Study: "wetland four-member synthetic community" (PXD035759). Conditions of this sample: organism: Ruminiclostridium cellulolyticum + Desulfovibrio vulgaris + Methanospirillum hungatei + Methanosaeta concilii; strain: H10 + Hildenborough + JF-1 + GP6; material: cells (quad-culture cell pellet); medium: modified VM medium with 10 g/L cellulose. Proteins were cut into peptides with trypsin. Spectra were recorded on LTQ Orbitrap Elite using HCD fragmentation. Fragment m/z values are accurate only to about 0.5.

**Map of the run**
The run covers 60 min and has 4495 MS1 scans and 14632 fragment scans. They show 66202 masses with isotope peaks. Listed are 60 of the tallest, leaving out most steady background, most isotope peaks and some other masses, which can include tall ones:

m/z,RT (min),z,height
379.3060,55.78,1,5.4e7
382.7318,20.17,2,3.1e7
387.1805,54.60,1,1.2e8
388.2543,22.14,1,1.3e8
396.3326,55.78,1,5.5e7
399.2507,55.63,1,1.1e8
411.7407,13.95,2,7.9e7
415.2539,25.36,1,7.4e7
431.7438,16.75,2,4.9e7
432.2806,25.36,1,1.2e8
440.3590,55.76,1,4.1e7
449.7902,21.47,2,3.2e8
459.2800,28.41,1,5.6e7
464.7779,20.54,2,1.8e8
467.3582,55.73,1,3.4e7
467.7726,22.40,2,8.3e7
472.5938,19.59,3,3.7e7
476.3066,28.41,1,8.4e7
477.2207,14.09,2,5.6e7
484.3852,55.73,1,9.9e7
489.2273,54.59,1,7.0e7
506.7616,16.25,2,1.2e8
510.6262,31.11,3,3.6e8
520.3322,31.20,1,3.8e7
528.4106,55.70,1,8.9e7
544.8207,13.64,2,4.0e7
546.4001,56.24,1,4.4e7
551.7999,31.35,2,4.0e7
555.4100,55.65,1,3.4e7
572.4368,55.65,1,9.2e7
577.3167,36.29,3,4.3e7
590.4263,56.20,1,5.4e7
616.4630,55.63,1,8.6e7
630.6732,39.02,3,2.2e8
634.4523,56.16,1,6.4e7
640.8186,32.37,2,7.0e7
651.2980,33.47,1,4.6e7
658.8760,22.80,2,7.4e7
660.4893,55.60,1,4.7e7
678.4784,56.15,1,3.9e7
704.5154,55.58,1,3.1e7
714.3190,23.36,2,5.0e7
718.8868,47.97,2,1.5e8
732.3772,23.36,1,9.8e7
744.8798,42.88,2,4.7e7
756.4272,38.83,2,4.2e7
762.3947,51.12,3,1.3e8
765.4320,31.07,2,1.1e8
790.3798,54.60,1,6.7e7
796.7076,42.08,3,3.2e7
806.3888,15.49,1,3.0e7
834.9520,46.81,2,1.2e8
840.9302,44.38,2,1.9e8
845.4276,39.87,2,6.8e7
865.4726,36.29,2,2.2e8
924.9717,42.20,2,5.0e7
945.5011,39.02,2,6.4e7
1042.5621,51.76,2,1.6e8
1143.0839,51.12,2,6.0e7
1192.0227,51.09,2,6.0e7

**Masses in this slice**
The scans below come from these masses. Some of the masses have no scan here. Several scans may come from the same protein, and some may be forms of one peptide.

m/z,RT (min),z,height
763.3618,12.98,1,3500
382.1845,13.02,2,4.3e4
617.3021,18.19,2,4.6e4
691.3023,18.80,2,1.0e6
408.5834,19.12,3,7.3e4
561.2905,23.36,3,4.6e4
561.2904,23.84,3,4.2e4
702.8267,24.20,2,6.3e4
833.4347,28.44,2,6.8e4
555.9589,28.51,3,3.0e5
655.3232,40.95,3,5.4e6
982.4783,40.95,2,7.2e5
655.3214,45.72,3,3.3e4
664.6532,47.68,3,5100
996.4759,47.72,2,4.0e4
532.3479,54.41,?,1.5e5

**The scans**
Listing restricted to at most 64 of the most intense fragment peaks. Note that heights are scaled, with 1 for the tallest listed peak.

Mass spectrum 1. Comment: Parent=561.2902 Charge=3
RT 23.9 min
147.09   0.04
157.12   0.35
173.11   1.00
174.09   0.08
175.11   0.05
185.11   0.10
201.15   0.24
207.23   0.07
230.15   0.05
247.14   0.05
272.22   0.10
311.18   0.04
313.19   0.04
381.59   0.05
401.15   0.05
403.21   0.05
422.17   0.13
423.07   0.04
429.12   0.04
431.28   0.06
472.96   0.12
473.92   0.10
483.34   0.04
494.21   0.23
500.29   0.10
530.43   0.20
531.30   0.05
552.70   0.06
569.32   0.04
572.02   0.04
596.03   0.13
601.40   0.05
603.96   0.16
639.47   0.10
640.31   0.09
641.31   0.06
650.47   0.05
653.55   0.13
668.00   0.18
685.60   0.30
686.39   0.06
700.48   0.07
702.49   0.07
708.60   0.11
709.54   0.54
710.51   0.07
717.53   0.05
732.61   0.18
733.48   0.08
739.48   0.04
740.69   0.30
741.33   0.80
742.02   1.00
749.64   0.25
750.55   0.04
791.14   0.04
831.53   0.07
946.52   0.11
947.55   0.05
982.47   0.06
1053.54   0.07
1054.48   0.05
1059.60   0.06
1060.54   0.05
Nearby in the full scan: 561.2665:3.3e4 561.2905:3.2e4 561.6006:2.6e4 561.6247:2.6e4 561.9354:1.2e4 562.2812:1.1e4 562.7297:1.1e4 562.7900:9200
Likeliest peptide: AIQYM(+15.99)IDETAVQKR [0.99]
Source protein: Extracellular solute-binding protein family 1 (Ccel_1133, B8HZZ0)
Assigned peaks:
147.09   0.04 (?)
157.12   0.35 (a2 or y1-H2O)
173.11   1.00 (?)
174.09   0.08 (?)
175.11   0.05 (?)
185.11   0.10 (b2)
201.15   0.24 (?)
207.23   0.07 (?)
230.15   0.05 (?)
247.14   0.05 (?)
272.22   0.10 (?)
311.18   0.04 (?)
313.19   0.04 (b3)
381.59   0.05 (?)
401.15   0.05 (?)
403.21   0.05 (?)
422.17   0.13 (?)
423.07   0.04 (?)
429.12   0.04 (?)
431.28   0.06 (y3)
472.96   0.12 (?)
473.92   0.10 (?)
483.34   0.04 (?)
494.21   0.23 (?)
500.29   0.10 (y12 3+)
530.43   0.20 (y4 or y9 2+)
531.30   0.05 (?)
552.70   0.06 (?)
569.32   0.04 (?)
572.02   0.04 (?)
596.03   0.13 (?)
601.40   0.05 (y5)
603.96   0.16 (y10 2+)
639.47   0.10 (?)
640.31   0.09 (?)
641.31   0.06 (?)
650.47   0.05 (?)
653.55   0.13 (?)
668.00   0.18 (?)
685.60   0.30 (y11 2+)
686.39   0.06 (?)
700.48   0.07 (?)
702.49   0.07 (y6)
708.60   0.11 (?)
709.54   0.54 (?)
710.51   0.07 (?)
717.53   0.05 (?)
732.61   0.18 (?)
733.48   0.08 (?)
739.48   0.04 (?)
740.69   0.30 (?)
741.33   0.80 (?)
742.02   1.00 (?)
749.64   0.25 (y12 2+)
750.55   0.04 (?)
791.14   0.04 (?)
831.53   0.07 (y7)
946.52   0.11 (y8)
947.55   0.05 (y8 M+1)
982.47   0.06 (?)
1053.54   0.07 (?)
1054.48   0.05 (?)
1059.60   0.06 (y9)
1060.54   0.05 (y9 M+1)

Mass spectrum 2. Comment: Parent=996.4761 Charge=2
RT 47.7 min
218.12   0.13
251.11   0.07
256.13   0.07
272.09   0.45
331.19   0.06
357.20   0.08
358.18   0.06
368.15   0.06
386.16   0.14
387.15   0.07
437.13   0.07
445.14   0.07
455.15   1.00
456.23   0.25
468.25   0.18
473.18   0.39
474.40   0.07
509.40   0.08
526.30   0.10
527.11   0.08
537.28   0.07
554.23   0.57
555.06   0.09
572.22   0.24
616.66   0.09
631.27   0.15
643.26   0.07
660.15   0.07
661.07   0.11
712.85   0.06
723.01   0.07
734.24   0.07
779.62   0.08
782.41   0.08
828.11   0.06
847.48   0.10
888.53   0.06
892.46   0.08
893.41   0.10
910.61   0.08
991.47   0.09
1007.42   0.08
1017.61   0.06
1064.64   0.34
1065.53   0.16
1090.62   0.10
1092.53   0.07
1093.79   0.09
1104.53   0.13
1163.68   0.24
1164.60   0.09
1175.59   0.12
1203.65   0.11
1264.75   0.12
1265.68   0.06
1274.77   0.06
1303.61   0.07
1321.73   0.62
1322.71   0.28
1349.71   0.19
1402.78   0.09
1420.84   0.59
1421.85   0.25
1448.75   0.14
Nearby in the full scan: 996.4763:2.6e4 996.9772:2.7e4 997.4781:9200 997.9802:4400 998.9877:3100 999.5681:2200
Likeliest peptide: (+27.99)-GDANSVVGTVGDNFYHIAK [0.85]
Source protein: Extracellular solute-binding protein family 1 (Ccel_1133, B8HZZ0)
Assigned peaks:
218.12   0.13 (y2)
251.11   0.07 (?)
256.13   0.07 (?)
272.09   0.45 (b3)
331.19   0.06 (y3)
357.20   0.08 (?)
358.18   0.06 (?)
368.15   0.06 (b4-H2O)
386.16   0.14 (b4)
387.15   0.07 (?)
437.13   0.07 (?)
445.14   0.07 (a5)
455.15   1.00 (b5-H2O)
456.23   0.25 (?)
468.25   0.18 (y4)
473.18   0.39 (b5)
474.40   0.07 (?)
509.40   0.08 (?)
526.30   0.10 (?)
527.11   0.08 (?)
537.28   0.07 (?)
554.23   0.57 (b6-H2O)
555.06   0.09 (b6-H2O M+1)
572.22   0.24 (b6)
616.66   0.09 (?)
631.27   0.15 (y5)
643.26   0.07 (a7)
660.15   0.07 (?)
661.07   0.11 (?)
712.85   0.06 (?)
723.01   0.07 (?)
734.24   0.07 (?)
779.62   0.08 (?)
782.41   0.08 (?)
828.11   0.06 (?)
847.48   0.10 (?)
888.53   0.06 (?)
892.46   0.08 (y7)
893.41   0.10 (?)
910.61   0.08 (b10-H2O)
991.47   0.09 (?)
1007.42   0.08 (y8)
1017.61   0.06 (?)
1064.64   0.34 (y9)
1065.53   0.16 (y9 M+1)
1090.62   0.10 (?)
1092.53   0.07 (?)
1093.79   0.09 (?)
1104.53   0.13 (?)
1163.68   0.24 (y10)
1164.60   0.09 (y10 M+1)
1175.59   0.12 (?)
1203.65   0.11 (?)
1264.75   0.12 (y11)
1265.68   0.06 (y11 M+1)
1274.77   0.06 (?)
1303.61   0.07 (y12-H2O)
1321.73   0.62 (y12)
1322.71   0.28 (y12 M+1)
1349.71   0.19 (?)
1402.78   0.09 (y13-H2O)
1420.84   0.59 (y13)
1421.85   0.25 (y13 M+1)
1448.75   0.14 (?)

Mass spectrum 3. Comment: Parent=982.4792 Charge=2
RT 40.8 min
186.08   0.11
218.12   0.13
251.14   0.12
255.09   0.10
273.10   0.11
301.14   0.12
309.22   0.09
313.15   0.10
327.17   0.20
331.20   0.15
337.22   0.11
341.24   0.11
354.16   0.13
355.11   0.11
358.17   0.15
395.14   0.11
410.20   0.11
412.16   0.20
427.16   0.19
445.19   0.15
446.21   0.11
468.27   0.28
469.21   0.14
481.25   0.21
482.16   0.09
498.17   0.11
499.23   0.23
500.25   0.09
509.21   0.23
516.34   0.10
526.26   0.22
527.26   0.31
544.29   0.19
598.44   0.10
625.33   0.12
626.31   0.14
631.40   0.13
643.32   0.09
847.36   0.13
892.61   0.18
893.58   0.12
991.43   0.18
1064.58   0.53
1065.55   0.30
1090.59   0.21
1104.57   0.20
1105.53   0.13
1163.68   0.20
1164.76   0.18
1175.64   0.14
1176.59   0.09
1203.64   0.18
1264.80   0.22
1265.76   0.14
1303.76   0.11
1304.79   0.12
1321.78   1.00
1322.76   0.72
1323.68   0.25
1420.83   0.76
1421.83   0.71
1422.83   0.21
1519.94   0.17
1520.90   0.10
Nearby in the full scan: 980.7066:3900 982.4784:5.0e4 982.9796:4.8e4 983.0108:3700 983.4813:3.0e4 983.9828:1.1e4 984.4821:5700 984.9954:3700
Against scan 2, the neutral mass is about 27.99 Da lighter. The peaks in common include scan 2's y4, y5, y7, y9, y10, y11, y12 and y13. Shifted by that mass: scan 2's b4 to 358.17, b5 to 445.19, b6 to 544.29.
Likeliest peptide: GDANSVVGTVGDNFYHIAK [0.99]
Source protein: Extracellular solute-binding protein family 1 (Ccel_1133, B8HZZ0)
Assigned peaks:
186.08   0.11 (?)
218.12   0.13 (y2)
251.14   0.12 (?)
255.09   0.10 (?)
273.10   0.11 (?)
301.14   0.12 (?)
309.22   0.09 (?)
313.15   0.10 (?)
327.17   0.20 (?)
331.20   0.15 (y3)
337.22   0.11 (?)
341.24   0.11 (b4-NH3)
354.16   0.13 (?)
355.11   0.11 (?)
358.17   0.15 (b4)
395.14   0.11 (?)
410.20   0.11 (?)
412.16   0.20 (?)
427.16   0.19 (b5-H2O)
445.19   0.15 (b5)
446.21   0.11 (?)
468.27   0.28 (y4)
469.21   0.14 (?)
481.25   0.21 (?)
482.16   0.09 (?)
498.17   0.11 (?)
499.23   0.23 (?)
500.25   0.09 (?)
509.21   0.23 (?)
516.34   0.10 (a6)
526.26   0.22 (b6-H2O)
527.26   0.31 (b6-NH3)
544.29   0.19 (b6)
598.44   0.10 (?)
625.33   0.12 (b7-H2O)
626.31   0.14 (b7-NH3)
631.40   0.13 (y5)
643.32   0.09 (b7)
847.36   0.13 (?)
892.61   0.18 (y7)
893.58   0.12 (y7 M+1)
991.43   0.18 (?)
1064.58   0.53 (y9)
1065.55   0.30 (y9 M+1)
1090.59   0.21 (?)
1104.57   0.20 (?)
1105.53   0.13 (?)
1163.68   0.20 (y10)
1164.76   0.18 (y10 M+1)
1175.64   0.14 (?)
1176.59   0.09 (?)
1203.64   0.18 (?)
1264.80   0.22 (y11)
1265.76   0.14 (y11 M+1)
1303.76   0.11 (y12-H2O)
1304.79   0.12 (?)
1321.78   1.00 (y12)
1322.76   0.72 (y12 M+1)
1323.68   0.25 (?)
1420.83   0.76 (y13)
1421.83   0.71 (y13 M+1)
1422.83   0.21 (?)
1519.94   0.17 (y14)
1520.90   0.10 (y14 M+1)

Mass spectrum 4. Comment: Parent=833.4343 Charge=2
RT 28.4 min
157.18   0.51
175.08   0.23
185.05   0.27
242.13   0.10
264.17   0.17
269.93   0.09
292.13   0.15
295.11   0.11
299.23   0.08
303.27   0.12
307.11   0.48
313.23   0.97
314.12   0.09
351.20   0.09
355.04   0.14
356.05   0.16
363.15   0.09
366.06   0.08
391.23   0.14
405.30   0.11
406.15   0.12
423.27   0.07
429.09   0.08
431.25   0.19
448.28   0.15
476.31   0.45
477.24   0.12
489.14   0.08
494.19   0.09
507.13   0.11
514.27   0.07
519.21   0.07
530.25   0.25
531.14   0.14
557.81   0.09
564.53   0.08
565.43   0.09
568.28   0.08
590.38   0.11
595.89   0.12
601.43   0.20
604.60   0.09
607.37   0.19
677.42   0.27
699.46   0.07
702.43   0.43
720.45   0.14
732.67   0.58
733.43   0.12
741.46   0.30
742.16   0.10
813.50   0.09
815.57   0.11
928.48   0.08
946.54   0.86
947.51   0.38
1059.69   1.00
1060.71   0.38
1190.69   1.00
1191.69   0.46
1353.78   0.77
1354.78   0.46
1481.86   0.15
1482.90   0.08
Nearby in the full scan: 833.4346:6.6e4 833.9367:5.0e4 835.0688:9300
Against scan 1, the neutral mass is about 15.99 Da lighter. Recurring here: that scan's b2, b3, y3, y5, y6, y8 and y9. Moved by the same mass, divided by the ion's charge: scan 1's y10 2+ to 595.89, y11 2+ to 677.42, y12 2+ to 741.46.
Likeliest peptide: AIQYMIDETAVQKR [0.99]
Source protein: Extracellular solute-binding protein family 1 (Ccel_1133, B8HZZ0)
Assigned peaks:
157.18   0.51 (a2)
175.08   0.23 (y1)
185.05   0.27 (b2)
242.13   0.10 (?)
264.17   0.17 (?)
269.93   0.09 (?)
292.13   0.15 (?)
295.11   0.11 (?)
299.23   0.08 (?)
303.27   0.12 (y2)
307.11   0.48 (?)
313.23   0.97 (b3)
314.12   0.09 (?)
351.20   0.09 (?)
355.04   0.14 (?)
356.05   0.16 (?)
363.15   0.09 (?)
366.06   0.08 (?)
391.23   0.14 (?)
405.30   0.11 (?)
406.15   0.12 (?)
423.27   0.07 (?)
429.09   0.08 (?)
431.25   0.19 (y3)
448.28   0.15 (a4)
476.31   0.45 (b4)
477.24   0.12 (b4 M+1)
489.14   0.08 (?)
494.19   0.09 (?)
507.13   0.11 (?)
514.27   0.07 (?)
519.21   0.07 (?)
530.25   0.25 (y4 or y9 2+)
531.14   0.14 (?)
557.81   0.09 (?)
564.53   0.08 (?)
565.43   0.09 (?)
568.28   0.08 (?)
590.38   0.11 (b5-NH3)
595.89   0.12 (y10 2+)
601.43   0.20 (y5)
604.60   0.09 (?)
607.37   0.19 (b5)
677.42   0.27 (y11 2+)
699.46   0.07 (?)
702.43   0.43 (y6)
720.45   0.14 (b6)
732.67   0.58 (?)
733.43   0.12 (?)
741.46   0.30 (y12 2+)
742.16   0.10 (?)
813.50   0.09 (y7-H2O)
815.57   0.11 (?)
928.48   0.08 (y8-H2O)
946.54   0.86 (y8)
947.51   0.38 (y8 M+1)
1059.69   1.00 (y9)
1060.71   0.38 (y9 M+1)
1190.69   1.00 (y10)
1191.69   0.46 (y10 M+1)
1353.78   0.77 (y11)
1354.78   0.46 (y11 M+1)
1481.86   0.15 (y12)
1482.90   0.08 (y12 M+1)

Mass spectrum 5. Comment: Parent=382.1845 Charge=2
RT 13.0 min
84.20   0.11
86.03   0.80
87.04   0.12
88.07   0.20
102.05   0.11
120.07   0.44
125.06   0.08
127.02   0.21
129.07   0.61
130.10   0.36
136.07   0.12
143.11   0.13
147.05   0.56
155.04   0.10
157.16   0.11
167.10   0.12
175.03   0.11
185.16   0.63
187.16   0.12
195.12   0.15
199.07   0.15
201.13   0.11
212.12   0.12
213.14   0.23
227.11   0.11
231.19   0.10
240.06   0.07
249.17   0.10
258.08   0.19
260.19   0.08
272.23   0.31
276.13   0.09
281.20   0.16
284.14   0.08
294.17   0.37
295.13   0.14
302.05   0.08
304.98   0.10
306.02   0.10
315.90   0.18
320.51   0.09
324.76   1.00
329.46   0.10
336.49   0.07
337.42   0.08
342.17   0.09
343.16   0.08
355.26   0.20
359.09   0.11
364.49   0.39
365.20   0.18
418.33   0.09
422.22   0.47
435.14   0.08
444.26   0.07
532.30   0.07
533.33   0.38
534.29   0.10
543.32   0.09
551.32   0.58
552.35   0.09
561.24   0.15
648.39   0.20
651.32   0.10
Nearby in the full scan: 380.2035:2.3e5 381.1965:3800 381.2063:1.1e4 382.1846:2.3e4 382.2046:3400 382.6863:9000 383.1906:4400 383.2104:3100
Likeliest peptide: DPEGAFK [0.99]
Source protein: Extracellular solute-binding protein family 1 (Ccel_1133, B8HZZ0)
Assigned peaks:
84.20   0.11 (?)
86.03   0.80 (?)
87.04   0.12 (?)
88.07   0.20 (a1)
102.05   0.11 (?)
120.07   0.44 (imm F)
125.06   0.08 (?)
127.02   0.21 (?)
129.07   0.61 (y1-H2O)
130.10   0.36 (?)
136.07   0.12 (?)
143.11   0.13 (?)
147.05   0.56 (y1)
155.04   0.10 (?)
157.16   0.11 (?)
167.10   0.12 (?)
175.03   0.11 (?)
185.16   0.63 (a2)
187.16   0.12 (?)
195.12   0.15 (b2-H2O)
199.07   0.15 (?)
201.13   0.11 (?)
212.12   0.12 (?)
213.14   0.23 (b2)
227.11   0.11 (?)
231.19   0.10 (?)
240.06   0.07 (?)
249.17   0.10 (?)
258.08   0.19 (?)
260.19   0.08 (?)
272.23   0.31 (?)
276.13   0.09 (y2-H2O or y5 2+)
281.20   0.16 (?)
284.14   0.08 (?)
294.17   0.37 (y2)
295.13   0.14 (?)
302.05   0.08 (?)
304.98   0.10 (?)
306.02   0.10 (?)
315.90   0.18 (?)
320.51   0.09 (?)
324.76   1.00 (y6 2+)
329.46   0.10 (?)
336.49   0.07 (?)
337.42   0.08 (?)
342.17   0.09 (b3)
343.16   0.08 (?)
355.26   0.20 (?)
359.09   0.11 (?)
364.49   0.39 (?)
365.20   0.18 (y3)
418.33   0.09 (?)
422.22   0.47 (y4)
435.14   0.08 (?)
444.26   0.07 (?)
532.30   0.07 (?)
533.33   0.38 (?)
534.29   0.10 (?)
543.32   0.09 (?)
551.32   0.58 (y5)
552.35   0.09 (y5 M+1)
561.24   0.15 (?)
648.39   0.20 (y6)
651.32   0.10 (?)

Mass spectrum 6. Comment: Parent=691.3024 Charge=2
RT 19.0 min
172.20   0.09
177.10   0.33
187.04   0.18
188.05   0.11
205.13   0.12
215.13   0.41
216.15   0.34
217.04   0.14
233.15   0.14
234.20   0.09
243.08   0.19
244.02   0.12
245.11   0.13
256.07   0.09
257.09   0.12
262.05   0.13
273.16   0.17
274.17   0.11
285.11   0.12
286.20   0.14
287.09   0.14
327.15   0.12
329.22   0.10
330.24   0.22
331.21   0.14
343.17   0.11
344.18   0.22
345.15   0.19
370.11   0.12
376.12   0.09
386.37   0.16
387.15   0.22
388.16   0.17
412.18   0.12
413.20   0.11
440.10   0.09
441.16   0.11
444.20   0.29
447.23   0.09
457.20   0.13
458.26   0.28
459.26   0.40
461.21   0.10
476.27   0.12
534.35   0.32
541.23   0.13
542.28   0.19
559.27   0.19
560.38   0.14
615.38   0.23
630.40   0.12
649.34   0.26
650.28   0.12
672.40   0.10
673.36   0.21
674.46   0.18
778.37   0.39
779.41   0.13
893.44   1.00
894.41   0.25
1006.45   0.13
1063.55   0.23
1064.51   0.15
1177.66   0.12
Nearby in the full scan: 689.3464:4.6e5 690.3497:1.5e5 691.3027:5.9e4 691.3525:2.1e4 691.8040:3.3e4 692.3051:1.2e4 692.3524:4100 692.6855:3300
Likeliest peptide: GFNGLDEDSGQSR [0.99]
Source protein: Extracellular solute-binding protein family 1 (Ccel_1133, B8HZZ0)
Assigned peaks:
172.20   0.09 (?)
177.10   0.33 (a2)
187.04   0.18 (?)
188.05   0.11 (?)
205.13   0.12 (b2)
215.13   0.41 (?)
216.15   0.34 (?)
217.04   0.14 (?)
233.15   0.14 (?)
234.20   0.09 (?)
243.08   0.19 (?)
244.02   0.12 (?)
245.11   0.13 (?)
256.07   0.09 (?)
257.09   0.12 (?)
262.05   0.13 (?)
273.16   0.17 (?)
274.17   0.11 (?)
285.11   0.12 (?)
286.20   0.14 (?)
287.09   0.14 (?)
327.15   0.12 (?)
329.22   0.10 (?)
330.24   0.22 (?)
331.21   0.14 (?)
343.17   0.11 (?)
344.18   0.22 (?)
345.15   0.19 (?)
370.11   0.12 (?)
376.12   0.09 (b4)
386.37   0.16 (?)
387.15   0.22 (?)
388.16   0.17 (?)
412.18   0.12 (?)
413.20   0.11 (?)
440.10   0.09 (?)
441.16   0.11 (?)
444.20   0.29 (?)
447.23   0.09 (y4 or y8 2+)
457.20   0.13 (?)
458.26   0.28 (?)
459.26   0.40 (?)
461.21   0.10 (?)
476.27   0.12 (?)
534.35   0.32 (y5)
541.23   0.13 (?)
542.28   0.19 (?)
559.27   0.19 (?)
560.38   0.14 (?)
615.38   0.23 (?)
630.40   0.12 (?)
649.34   0.26 (y6)
650.28   0.12 (y6 M+1)
672.40   0.10 (?)
673.36   0.21 (?)
674.46   0.18 (?)
778.37   0.39 (y7)
779.41   0.13 (y7 M+1)
893.44   1.00 (y8)
894.41   0.25 (y8 M+1)
1006.45   0.13 (y9)
1063.55   0.23 (y10)
1064.51   0.15 (y10 M+1)
1177.66   0.12 (y11)

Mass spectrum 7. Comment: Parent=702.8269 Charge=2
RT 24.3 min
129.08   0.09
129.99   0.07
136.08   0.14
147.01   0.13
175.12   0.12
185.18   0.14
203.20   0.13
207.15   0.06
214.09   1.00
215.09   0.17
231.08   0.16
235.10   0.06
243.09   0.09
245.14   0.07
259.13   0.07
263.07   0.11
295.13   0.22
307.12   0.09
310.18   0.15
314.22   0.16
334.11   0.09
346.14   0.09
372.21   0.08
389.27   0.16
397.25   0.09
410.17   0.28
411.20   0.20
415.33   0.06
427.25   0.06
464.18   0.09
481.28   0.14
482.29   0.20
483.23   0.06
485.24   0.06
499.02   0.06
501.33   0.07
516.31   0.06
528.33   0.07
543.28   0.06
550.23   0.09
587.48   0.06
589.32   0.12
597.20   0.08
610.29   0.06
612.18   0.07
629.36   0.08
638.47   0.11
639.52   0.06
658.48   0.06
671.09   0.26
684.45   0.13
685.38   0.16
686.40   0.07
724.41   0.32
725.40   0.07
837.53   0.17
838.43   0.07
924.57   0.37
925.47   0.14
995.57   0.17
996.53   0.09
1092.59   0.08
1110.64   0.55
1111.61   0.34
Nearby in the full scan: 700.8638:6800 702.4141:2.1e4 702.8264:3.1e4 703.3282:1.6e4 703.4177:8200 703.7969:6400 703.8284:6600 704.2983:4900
Likeliest peptide: FM(+15.99)DASINQATYK [0.99]
Source protein: Extracellular solute-binding protein family 1 (Ccel_1133, B8HZZ0)
Assigned peaks:
129.08   0.09 (y1-H2O)
129.99   0.07 (?)
136.08   0.14 (imm Y)
147.01   0.13 (y1)
175.12   0.12 (?)
185.18   0.14 (?)
203.20   0.13 (?)
207.15   0.06 (?)
214.09   1.00 (?)
215.09   0.17 (?)
231.08   0.16 (?)
235.10   0.06 (?)
243.09   0.09 (?)
245.14   0.07 (?)
259.13   0.07 (?)
263.07   0.11 (?)
295.13   0.22 (b2)
307.12   0.09 (?)
310.18   0.15 (y2)
314.22   0.16 (?)
334.11   0.09 (?)
346.14   0.09 (?)
372.21   0.08 (?)
389.27   0.16 (?)
397.25   0.09 (?)
410.17   0.28 (b3)
411.20   0.20 (?)
415.33   0.06 (?)
427.25   0.06 (?)
464.18   0.09 (?)
481.28   0.14 (b4)
482.29   0.20 (y4)
483.23   0.06 (y4 M+1)
485.24   0.06 (?)
499.02   0.06 (?)
501.33   0.07 (?)
516.31   0.06 (?)
528.33   0.07 (?)
543.28   0.06 (?)
550.23   0.09 (b5-H2O)
587.48   0.06 (?)
589.32   0.12 (?)
597.20   0.08 (?)
610.29   0.06 (y5)
612.18   0.07 (?)
629.36   0.08 (y11 2+)
638.47   0.11 (?)
639.52   0.06 (?)
658.48   0.06 (?)
671.09   0.26 (?)
684.45   0.13 (?)
685.38   0.16 (?)
686.40   0.07 (?)
724.41   0.32 (y6)
725.40   0.07 (y6 M+1)
837.53   0.17 (y7)
838.43   0.07 (y7 M+1)
924.57   0.37 (y8)
925.47   0.14 (y8 M+1)
995.57   0.17 (y9)
996.53   0.09 (y9 M+1)
1092.59   0.08 (y10-H2O)
1110.64   0.55 (y10)
1111.61   0.34 (y10 M+1)

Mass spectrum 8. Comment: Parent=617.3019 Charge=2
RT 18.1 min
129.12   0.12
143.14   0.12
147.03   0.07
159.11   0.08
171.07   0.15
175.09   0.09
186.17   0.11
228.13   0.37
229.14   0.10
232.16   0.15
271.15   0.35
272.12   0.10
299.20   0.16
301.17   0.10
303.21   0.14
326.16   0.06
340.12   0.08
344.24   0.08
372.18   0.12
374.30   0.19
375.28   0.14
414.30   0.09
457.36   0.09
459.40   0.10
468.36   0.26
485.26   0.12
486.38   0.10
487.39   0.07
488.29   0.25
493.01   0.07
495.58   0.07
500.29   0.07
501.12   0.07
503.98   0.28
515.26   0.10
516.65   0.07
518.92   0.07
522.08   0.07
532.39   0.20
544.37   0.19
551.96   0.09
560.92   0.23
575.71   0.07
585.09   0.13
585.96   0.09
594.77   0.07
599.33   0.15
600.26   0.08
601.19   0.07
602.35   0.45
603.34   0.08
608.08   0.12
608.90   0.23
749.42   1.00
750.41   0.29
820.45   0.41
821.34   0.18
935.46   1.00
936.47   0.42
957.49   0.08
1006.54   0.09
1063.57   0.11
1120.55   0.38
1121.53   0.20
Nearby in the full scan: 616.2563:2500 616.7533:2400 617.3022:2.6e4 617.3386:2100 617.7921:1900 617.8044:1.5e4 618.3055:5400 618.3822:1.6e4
Likeliest peptide: IGGADAFNNAAGR [0.99]
Source protein: Extracellular solute-binding protein family 1 (Ccel_1133, B8HZZ0)
Assigned peaks:
129.12   0.12 (?)
143.14   0.12 (a2)
147.03   0.07 (?)
159.11   0.08 (?)
171.07   0.15 (b2)
175.09   0.09 (y1)
186.17   0.11 (?)
228.13   0.37 (b3)
229.14   0.10 (?)
232.16   0.15 (y2)
271.15   0.35 (a4)
272.12   0.10 (?)
299.20   0.16 (b4)
301.17   0.10 (?)
303.21   0.14 (y3)
326.16   0.06 (?)
340.12   0.08 (?)
344.24   0.08 (?)
372.18   0.12 (?)
374.30   0.19 (y4)
375.28   0.14 (?)
414.30   0.09 (b5)
457.36   0.09 (?)
459.40   0.10 (?)
468.36   0.26 (y9 2+)
485.26   0.12 (b6)
486.38   0.10 (?)
487.39   0.07 (?)
488.29   0.25 (y5)
493.01   0.07 (?)
495.58   0.07 (?)
500.29   0.07 (?)
501.12   0.07 (?)
503.98   0.28 (y10 2+)
515.26   0.10 (?)
516.65   0.07 (?)
518.92   0.07 (?)
522.08   0.07 (?)
532.39   0.20 (y11 2+)
544.37   0.19 (?)
551.96   0.09 (?)
560.92   0.23 (y12 2+)
575.71   0.07 (?)
585.09   0.13 (?)
585.96   0.09 (?)
594.77   0.07 (?)
599.33   0.15 (?)
600.26   0.08 (?)
601.19   0.07 (?)
602.35   0.45 (y6)
603.34   0.08 (y6 M+1)
608.08   0.12 (?)
608.90   0.23 (?)
749.42   1.00 (y7)
750.41   0.29 (y7 M+1)
820.45   0.41 (y8)
821.34   0.18 (y8 M+1)
935.46   1.00 (y9)
936.47   0.42 (y9 M+1)
957.49   0.08 (?)
1006.54   0.09 (y10)
1063.57   0.11 (y11)
1120.55   0.38 (y12)
1121.53   0.20 (y12 M+1)

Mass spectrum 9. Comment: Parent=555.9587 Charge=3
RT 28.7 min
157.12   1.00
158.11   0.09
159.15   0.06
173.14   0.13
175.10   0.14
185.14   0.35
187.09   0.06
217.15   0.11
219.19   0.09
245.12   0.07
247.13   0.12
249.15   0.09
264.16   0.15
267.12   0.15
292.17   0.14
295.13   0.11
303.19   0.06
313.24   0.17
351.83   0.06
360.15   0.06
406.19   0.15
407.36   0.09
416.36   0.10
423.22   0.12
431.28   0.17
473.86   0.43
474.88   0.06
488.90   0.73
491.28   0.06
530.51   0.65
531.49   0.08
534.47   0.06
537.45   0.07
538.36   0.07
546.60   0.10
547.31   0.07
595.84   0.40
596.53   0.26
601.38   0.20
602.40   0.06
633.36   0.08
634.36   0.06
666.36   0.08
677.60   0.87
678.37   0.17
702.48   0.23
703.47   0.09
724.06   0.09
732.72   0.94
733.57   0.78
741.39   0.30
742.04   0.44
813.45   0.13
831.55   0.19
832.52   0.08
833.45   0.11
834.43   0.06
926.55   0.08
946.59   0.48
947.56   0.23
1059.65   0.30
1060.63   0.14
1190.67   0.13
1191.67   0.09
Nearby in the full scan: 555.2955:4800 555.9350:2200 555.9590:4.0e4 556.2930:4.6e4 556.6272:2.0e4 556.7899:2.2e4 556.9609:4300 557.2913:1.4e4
Same neutral mass as scan 4, in a different charge state and at about the same time. Recurring here: scan 4's y5, y6, y8, y9, y10, y10 2+, y11 2+ and y12 2+.
Likeliest peptide: AIQYMIDETAVQKR [0.99]
Source protein: Extracellular solute-binding protein family 1 (Ccel_1133, B8HZZ0)
Assigned peaks:
157.12   1.00 (y1-H2O or a2)
158.11   0.09 (?)
159.15   0.06 (?)
173.14   0.13 (?)
175.10   0.14 (y1)
185.14   0.35 (b2)
187.09   0.06 (?)
217.15   0.11 (?)
219.19   0.09 (?)
245.12   0.07 (?)
247.13   0.12 (?)
249.15   0.09 (?)
264.16   0.15 (?)
267.12   0.15 (?)
292.17   0.14 (?)
295.13   0.11 (b3-H2O)
303.19   0.06 (y2)
313.24   0.17 (b3)
351.83   0.06 (y6 2+)
360.15   0.06 (?)
406.19   0.15 (?)
407.36   0.09 (?)
416.36   0.10 (y7 2+)
423.22   0.12 (?)
431.28   0.17 (y3)
473.86   0.43 (y8 2+)
474.88   0.06 (?)
488.90   0.73 (?)
491.28   0.06 (?)
530.51   0.65 (y9 2+ or y4)
531.49   0.08 (?)
534.47   0.06 (?)
537.45   0.07 (?)
538.36   0.07 (?)
546.60   0.10 (?)
547.31   0.07 (?)
595.84   0.40 (y10 2+)
596.53   0.26 (?)
601.38   0.20 (y5)
602.40   0.06 (y5 M+1)
633.36   0.08 (?)
634.36   0.06 (?)
666.36   0.08 (?)
677.60   0.87 (y11 2+)
678.37   0.17 (?)
702.48   0.23 (y6)
703.47   0.09 (y6 M+1)
724.06   0.09 (?)
732.72   0.94 (?)
733.57   0.78 (?)
741.39   0.30 (y12 2+)
742.04   0.44 (?)
813.45   0.13 (?)
831.55   0.19 (y7)
832.52   0.08 (y7 M+1)
833.45   0.11 (?)
834.43   0.06 (?)
926.55   0.08 (?)
946.59   0.48 (y8)
947.56   0.23 (y8 M+1)
1059.65   0.30 (y9)
1060.63   0.14 (y9 M+1)
1190.67   0.13 (y10)
1191.67   0.09 (y10 M+1)

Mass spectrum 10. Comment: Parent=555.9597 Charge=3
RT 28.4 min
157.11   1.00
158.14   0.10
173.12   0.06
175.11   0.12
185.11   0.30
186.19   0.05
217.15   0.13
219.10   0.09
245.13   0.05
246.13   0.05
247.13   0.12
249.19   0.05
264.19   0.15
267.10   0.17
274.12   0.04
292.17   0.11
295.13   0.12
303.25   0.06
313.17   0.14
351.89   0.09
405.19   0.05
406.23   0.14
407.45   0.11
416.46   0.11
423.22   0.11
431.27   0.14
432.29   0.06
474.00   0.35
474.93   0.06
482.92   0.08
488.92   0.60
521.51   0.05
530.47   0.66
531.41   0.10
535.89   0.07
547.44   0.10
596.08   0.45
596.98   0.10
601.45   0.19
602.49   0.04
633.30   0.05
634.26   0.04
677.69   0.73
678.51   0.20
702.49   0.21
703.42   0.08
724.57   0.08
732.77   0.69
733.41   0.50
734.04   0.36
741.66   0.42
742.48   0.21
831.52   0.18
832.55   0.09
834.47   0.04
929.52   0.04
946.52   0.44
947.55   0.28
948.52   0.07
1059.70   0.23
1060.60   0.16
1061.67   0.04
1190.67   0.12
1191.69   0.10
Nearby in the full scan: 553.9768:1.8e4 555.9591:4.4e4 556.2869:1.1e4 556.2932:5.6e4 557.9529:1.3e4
Same precursor as scan 9 and at about the same time. Recurring here: scan 9's y7 2+, y8, y8 2+, y9, y10, y10 2+, y11 2+ and y12 2+.
Likeliest peptide: AIQYMIDETAVQKR [0.99]
Source protein: Extracellular solute-binding protein family 1 (Ccel_1133, B8HZZ0)
Assigned peaks:
157.11   1.00 (y1-H2O or a2)
158.14   0.10 (?)
173.12   0.06 (?)
175.11   0.12 (y1)
185.11   0.30 (b2)
186.19   0.05 (?)
217.15   0.13 (?)
219.10   0.09 (?)
245.13   0.05 (?)
246.13   0.05 (?)
247.13   0.12 (?)
249.19   0.05 (?)
264.19   0.15 (?)
267.10   0.17 (?)
274.12   0.04 (?)
292.17   0.11 (?)
295.13   0.12 (b3-H2O)
303.25   0.06 (y2)
313.17   0.14 (b3)
351.89   0.09 (y6 2+)
405.19   0.05 (?)
406.23   0.14 (?)
407.45   0.11 (?)
416.46   0.11 (y7 2+)
423.22   0.11 (?)
431.27   0.14 (y3)
432.29   0.06 (?)
474.00   0.35 (y8 2+)
474.93   0.06 (?)
482.92   0.08 (b8 2+)
488.92   0.60 (?)
521.51   0.05 (y9-H2O 2+)
530.47   0.66 (y4 or y9 2+)
531.41   0.10 (?)
535.89   0.07 (?)
547.44   0.10 (?)
596.08   0.45 (y10 2+)
596.98   0.10 (?)
601.45   0.19 (y5)
602.49   0.04 (y5 M+1)
633.30   0.05 (?)
634.26   0.04 (?)
677.69   0.73 (y11 2+)
678.51   0.20 (?)
702.49   0.21 (y6)
703.42   0.08 (?)
724.57   0.08 (?)
732.77   0.69 (?)
733.41   0.50 (?)
734.04   0.36 (?)
741.66   0.42 (y12 2+)
742.48   0.21 (?)
831.52   0.18 (y7)
832.55   0.09 (y7 M+1)
834.47   0.04 (?)
929.52   0.04 (y8-NH3)
946.52   0.44 (y8)
947.55   0.28 (y8 M+1)
948.52   0.07 (?)
1059.70   0.23 (y9)
1060.60   0.16 (y9 M+1)
1061.67   0.04 (?)
1190.67   0.12 (y10)
1191.69   0.10 (y10 M+1)

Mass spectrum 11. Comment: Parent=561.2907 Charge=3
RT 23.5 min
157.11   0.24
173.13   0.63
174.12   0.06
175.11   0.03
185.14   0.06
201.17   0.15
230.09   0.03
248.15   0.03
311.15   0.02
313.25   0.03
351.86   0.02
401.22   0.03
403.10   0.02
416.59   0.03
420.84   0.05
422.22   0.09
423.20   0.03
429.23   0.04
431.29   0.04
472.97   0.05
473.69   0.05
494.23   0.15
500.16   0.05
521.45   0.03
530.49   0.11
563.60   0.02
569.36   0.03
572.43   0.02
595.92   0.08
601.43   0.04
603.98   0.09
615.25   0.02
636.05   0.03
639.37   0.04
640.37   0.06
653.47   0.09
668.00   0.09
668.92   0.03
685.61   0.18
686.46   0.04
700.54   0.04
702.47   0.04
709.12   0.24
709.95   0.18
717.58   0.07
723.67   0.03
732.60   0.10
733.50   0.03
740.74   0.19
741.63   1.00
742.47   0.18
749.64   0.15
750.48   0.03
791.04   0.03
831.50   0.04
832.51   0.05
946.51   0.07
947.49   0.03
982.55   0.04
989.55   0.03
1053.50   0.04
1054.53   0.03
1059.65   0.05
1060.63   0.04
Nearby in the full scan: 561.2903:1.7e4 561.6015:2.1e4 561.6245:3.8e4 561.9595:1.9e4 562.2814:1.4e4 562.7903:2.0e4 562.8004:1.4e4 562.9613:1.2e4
The same precursor as scan 1 and at about the same time. Shared peaks include scan 1's y5, y6, y7, y8, y9, y10 2+, y11 2+ and y12 2+.
Likeliest peptide: AIQYM(+15.99)IDETAVQKR [0.99]
Source protein: Extracellular solute-binding protein family 1 (Ccel_1133, B8HZZ0)
Assigned peaks:
157.11   0.24 (?)
173.13   0.63 (?)
174.12   0.06 (?)
175.11   0.03 (?)
185.14   0.06 (b2)
201.17   0.15 (?)
230.09   0.03 (?)
248.15   0.03 (?)
311.15   0.02 (?)
313.25   0.03 (b3)
351.86   0.02 (?)
401.22   0.03 (?)
403.10   0.02 (?)
416.59   0.03 (?)
420.84   0.05 (?)
422.22   0.09 (?)
423.20   0.03 (?)
429.23   0.04 (?)
431.29   0.04 (y3)
472.97   0.05 (?)
473.69   0.05 (?)
494.23   0.15 (?)
500.16   0.05 (?)
521.45   0.03 (?)
530.49   0.11 (y4 or y9 2+)
563.60   0.02 (?)
569.36   0.03 (?)
572.43   0.02 (?)
595.92   0.08 (?)
601.43   0.04 (y5)
603.98   0.09 (y10 2+)
615.25   0.02 (?)
636.05   0.03 (?)
639.37   0.04 (?)
640.37   0.06 (?)
653.47   0.09 (?)
668.00   0.09 (?)
668.92   0.03 (?)
685.61   0.18 (y11 2+)
686.46   0.04 (?)
700.54   0.04 (?)
702.47   0.04 (y6)
709.12   0.24 (?)
709.95   0.18 (?)
717.58   0.07 (?)
723.67   0.03 (?)
732.60   0.10 (?)
733.50   0.03 (?)
740.74   0.19 (y12-H2O 2+ or y12-NH3 2+)
741.63   1.00 (?)
742.47   0.18 (?)
749.64   0.15 (y12 2+)
750.48   0.03 (?)
791.04   0.03 (?)
831.50   0.04 (y7)
832.51   0.05 (?)
946.51   0.07 (y8)
947.49   0.03 (y8 M+1)
982.55   0.04 (?)
989.55   0.03 (?)
1053.50   0.04 (?)
1054.53   0.03 (?)
1059.65   0.05 (y9)
1060.63   0.04 (y9 M+1)

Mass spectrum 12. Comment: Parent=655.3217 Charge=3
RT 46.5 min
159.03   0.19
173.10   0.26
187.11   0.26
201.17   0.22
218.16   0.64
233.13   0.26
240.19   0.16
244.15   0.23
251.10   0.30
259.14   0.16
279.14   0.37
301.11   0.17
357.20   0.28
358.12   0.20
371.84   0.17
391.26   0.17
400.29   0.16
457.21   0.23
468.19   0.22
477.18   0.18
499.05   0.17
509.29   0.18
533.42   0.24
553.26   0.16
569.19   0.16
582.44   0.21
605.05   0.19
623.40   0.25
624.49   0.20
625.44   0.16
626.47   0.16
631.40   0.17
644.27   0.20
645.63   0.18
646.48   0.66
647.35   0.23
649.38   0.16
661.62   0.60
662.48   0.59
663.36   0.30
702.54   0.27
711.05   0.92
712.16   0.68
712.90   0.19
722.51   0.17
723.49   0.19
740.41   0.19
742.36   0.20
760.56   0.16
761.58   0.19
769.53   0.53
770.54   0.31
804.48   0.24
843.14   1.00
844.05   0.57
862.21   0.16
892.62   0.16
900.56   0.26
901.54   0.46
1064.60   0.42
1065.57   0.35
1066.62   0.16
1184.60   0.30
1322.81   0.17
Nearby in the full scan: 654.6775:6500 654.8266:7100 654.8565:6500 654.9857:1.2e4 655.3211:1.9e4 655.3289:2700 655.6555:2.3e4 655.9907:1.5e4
Same neutral mass as scan 3, in a different charge state, but 6 min later. The peaks in common include that scan's y2, y4, y5, y7 and y9.
Likeliest peptide: GDANSVVGTVGDNFYHIAK [0.99]
Source protein: Extracellular solute-binding protein family 1 (Ccel_1133, B8HZZ0)
Assigned peaks:
159.03   0.19 (?)
173.10   0.26 (b2)
187.11   0.26 (?)
201.17   0.22 (y2-NH3)
218.16   0.64 (y2)
233.13   0.26 (?)
240.19   0.16 (?)
244.15   0.23 (b3)
251.10   0.30 (?)
259.14   0.16 (?)
279.14   0.37 (?)
301.11   0.17 (?)
357.20   0.28 (?)
358.12   0.20 (?)
371.84   0.17 (?)
391.26   0.17 (?)
400.29   0.16 (?)
457.21   0.23 (?)
468.19   0.22 (y4)
477.18   0.18 (?)
499.05   0.17 (?)
509.29   0.18 (?)
533.42   0.24 (?)
553.26   0.16 (?)
569.19   0.16 (?)
582.44   0.21 (y10 2+)
605.05   0.19 (?)
623.40   0.25 (?)
624.49   0.20 (?)
625.44   0.16 (?)
626.47   0.16 (?)
631.40   0.17 (y5)
644.27   0.20 (?)
645.63   0.18 (?)
646.48   0.66 (?)
647.35   0.23 (?)
649.38   0.16 (parent-H2O 3+)
661.62   0.60 (y12 2+)
662.48   0.59 (?)
663.36   0.30 (?)
702.54   0.27 (?)
711.05   0.92 (y13 2+)
712.16   0.68 (?)
712.90   0.19 (?)
722.51   0.17 (?)
723.49   0.19 (?)
740.41   0.19 (?)
742.36   0.20 (?)
760.56   0.16 (y14 2+ or y6-H2O)
761.58   0.19 (?)
769.53   0.53 (?)
770.54   0.31 (?)
804.48   0.24 (?)
843.14   1.00 (?)
844.05   0.57 (?)
862.21   0.16 (?)
892.62   0.16 (y7)
900.56   0.26 (b10)
901.54   0.46 (?)
1064.60   0.42 (y9)
1065.57   0.35 (y9 M+1)
1066.62   0.16 (?)
1184.60   0.30 (?)
1322.81   0.17 (?)

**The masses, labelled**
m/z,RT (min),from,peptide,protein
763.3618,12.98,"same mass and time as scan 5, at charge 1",DPEGAFK,Extracellular solute-binding protein family 1 (B8HZZ0)
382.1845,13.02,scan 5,DPEGAFK,Extracellular solute-binding protein family 1 (B8HZZ0)
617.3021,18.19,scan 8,IGGADAFNNAAGR,Extracellular solute-binding protein family 1 (B8HZZ0)
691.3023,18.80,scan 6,GFNGLDEDSGQSR,Extracellular solute-binding protein family 1 (B8HZZ0)
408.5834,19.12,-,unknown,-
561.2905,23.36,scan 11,AIQYM(+15.99)IDETAVQKR,Extracellular solute-binding protein family 1 (B8HZZ0)
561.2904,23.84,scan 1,AIQYM(+15.99)IDETAVQKR,Extracellular solute-binding protein family 1 (B8HZZ0)
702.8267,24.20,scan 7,FM(+15.99)DASINQATYK,Extracellular solute-binding protein family 1 (B8HZZ0)
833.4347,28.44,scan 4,AIQYMIDETAVQKR,Extracellular solute-binding protein family 1 (B8HZZ0)
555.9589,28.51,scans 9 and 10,AIQYMIDETAVQKR,Extracellular solute-binding protein family 1 (B8HZZ0)
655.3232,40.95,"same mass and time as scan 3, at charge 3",GDANSVVGTVGDNFYHIAK,Extracellular solute-binding protein family 1 (B8HZZ0)
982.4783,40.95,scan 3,GDANSVVGTVGDNFYHIAK,Extracellular solute-binding protein family 1 (B8HZZ0)
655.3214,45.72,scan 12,GDANSVVGTVGDNFYHIAK,Extracellular solute-binding protein family 1 (B8HZZ0)
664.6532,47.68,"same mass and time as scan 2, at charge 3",(+27.99)-GDANSVVGTVGDNFYHIAK,Extracellular solute-binding protein family 1 (B8HZZ0)
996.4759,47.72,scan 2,(+27.99)-GDANSVVGTVGDNFYHIAK,Extracellular solute-binding protein family 1 (B8HZZ0)
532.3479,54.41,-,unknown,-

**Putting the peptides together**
- Scans 1, 2, 3, 4, 5, 6, 7, 8, 9, 10, 11 and 12: 6 peptides of Extracellular solute-binding protein family 1 (Ccel_1133, B8HZZ0). These scans cover residues 149-160, 233-245, 273-285, 330-348 and 352-372 of its 451 residues.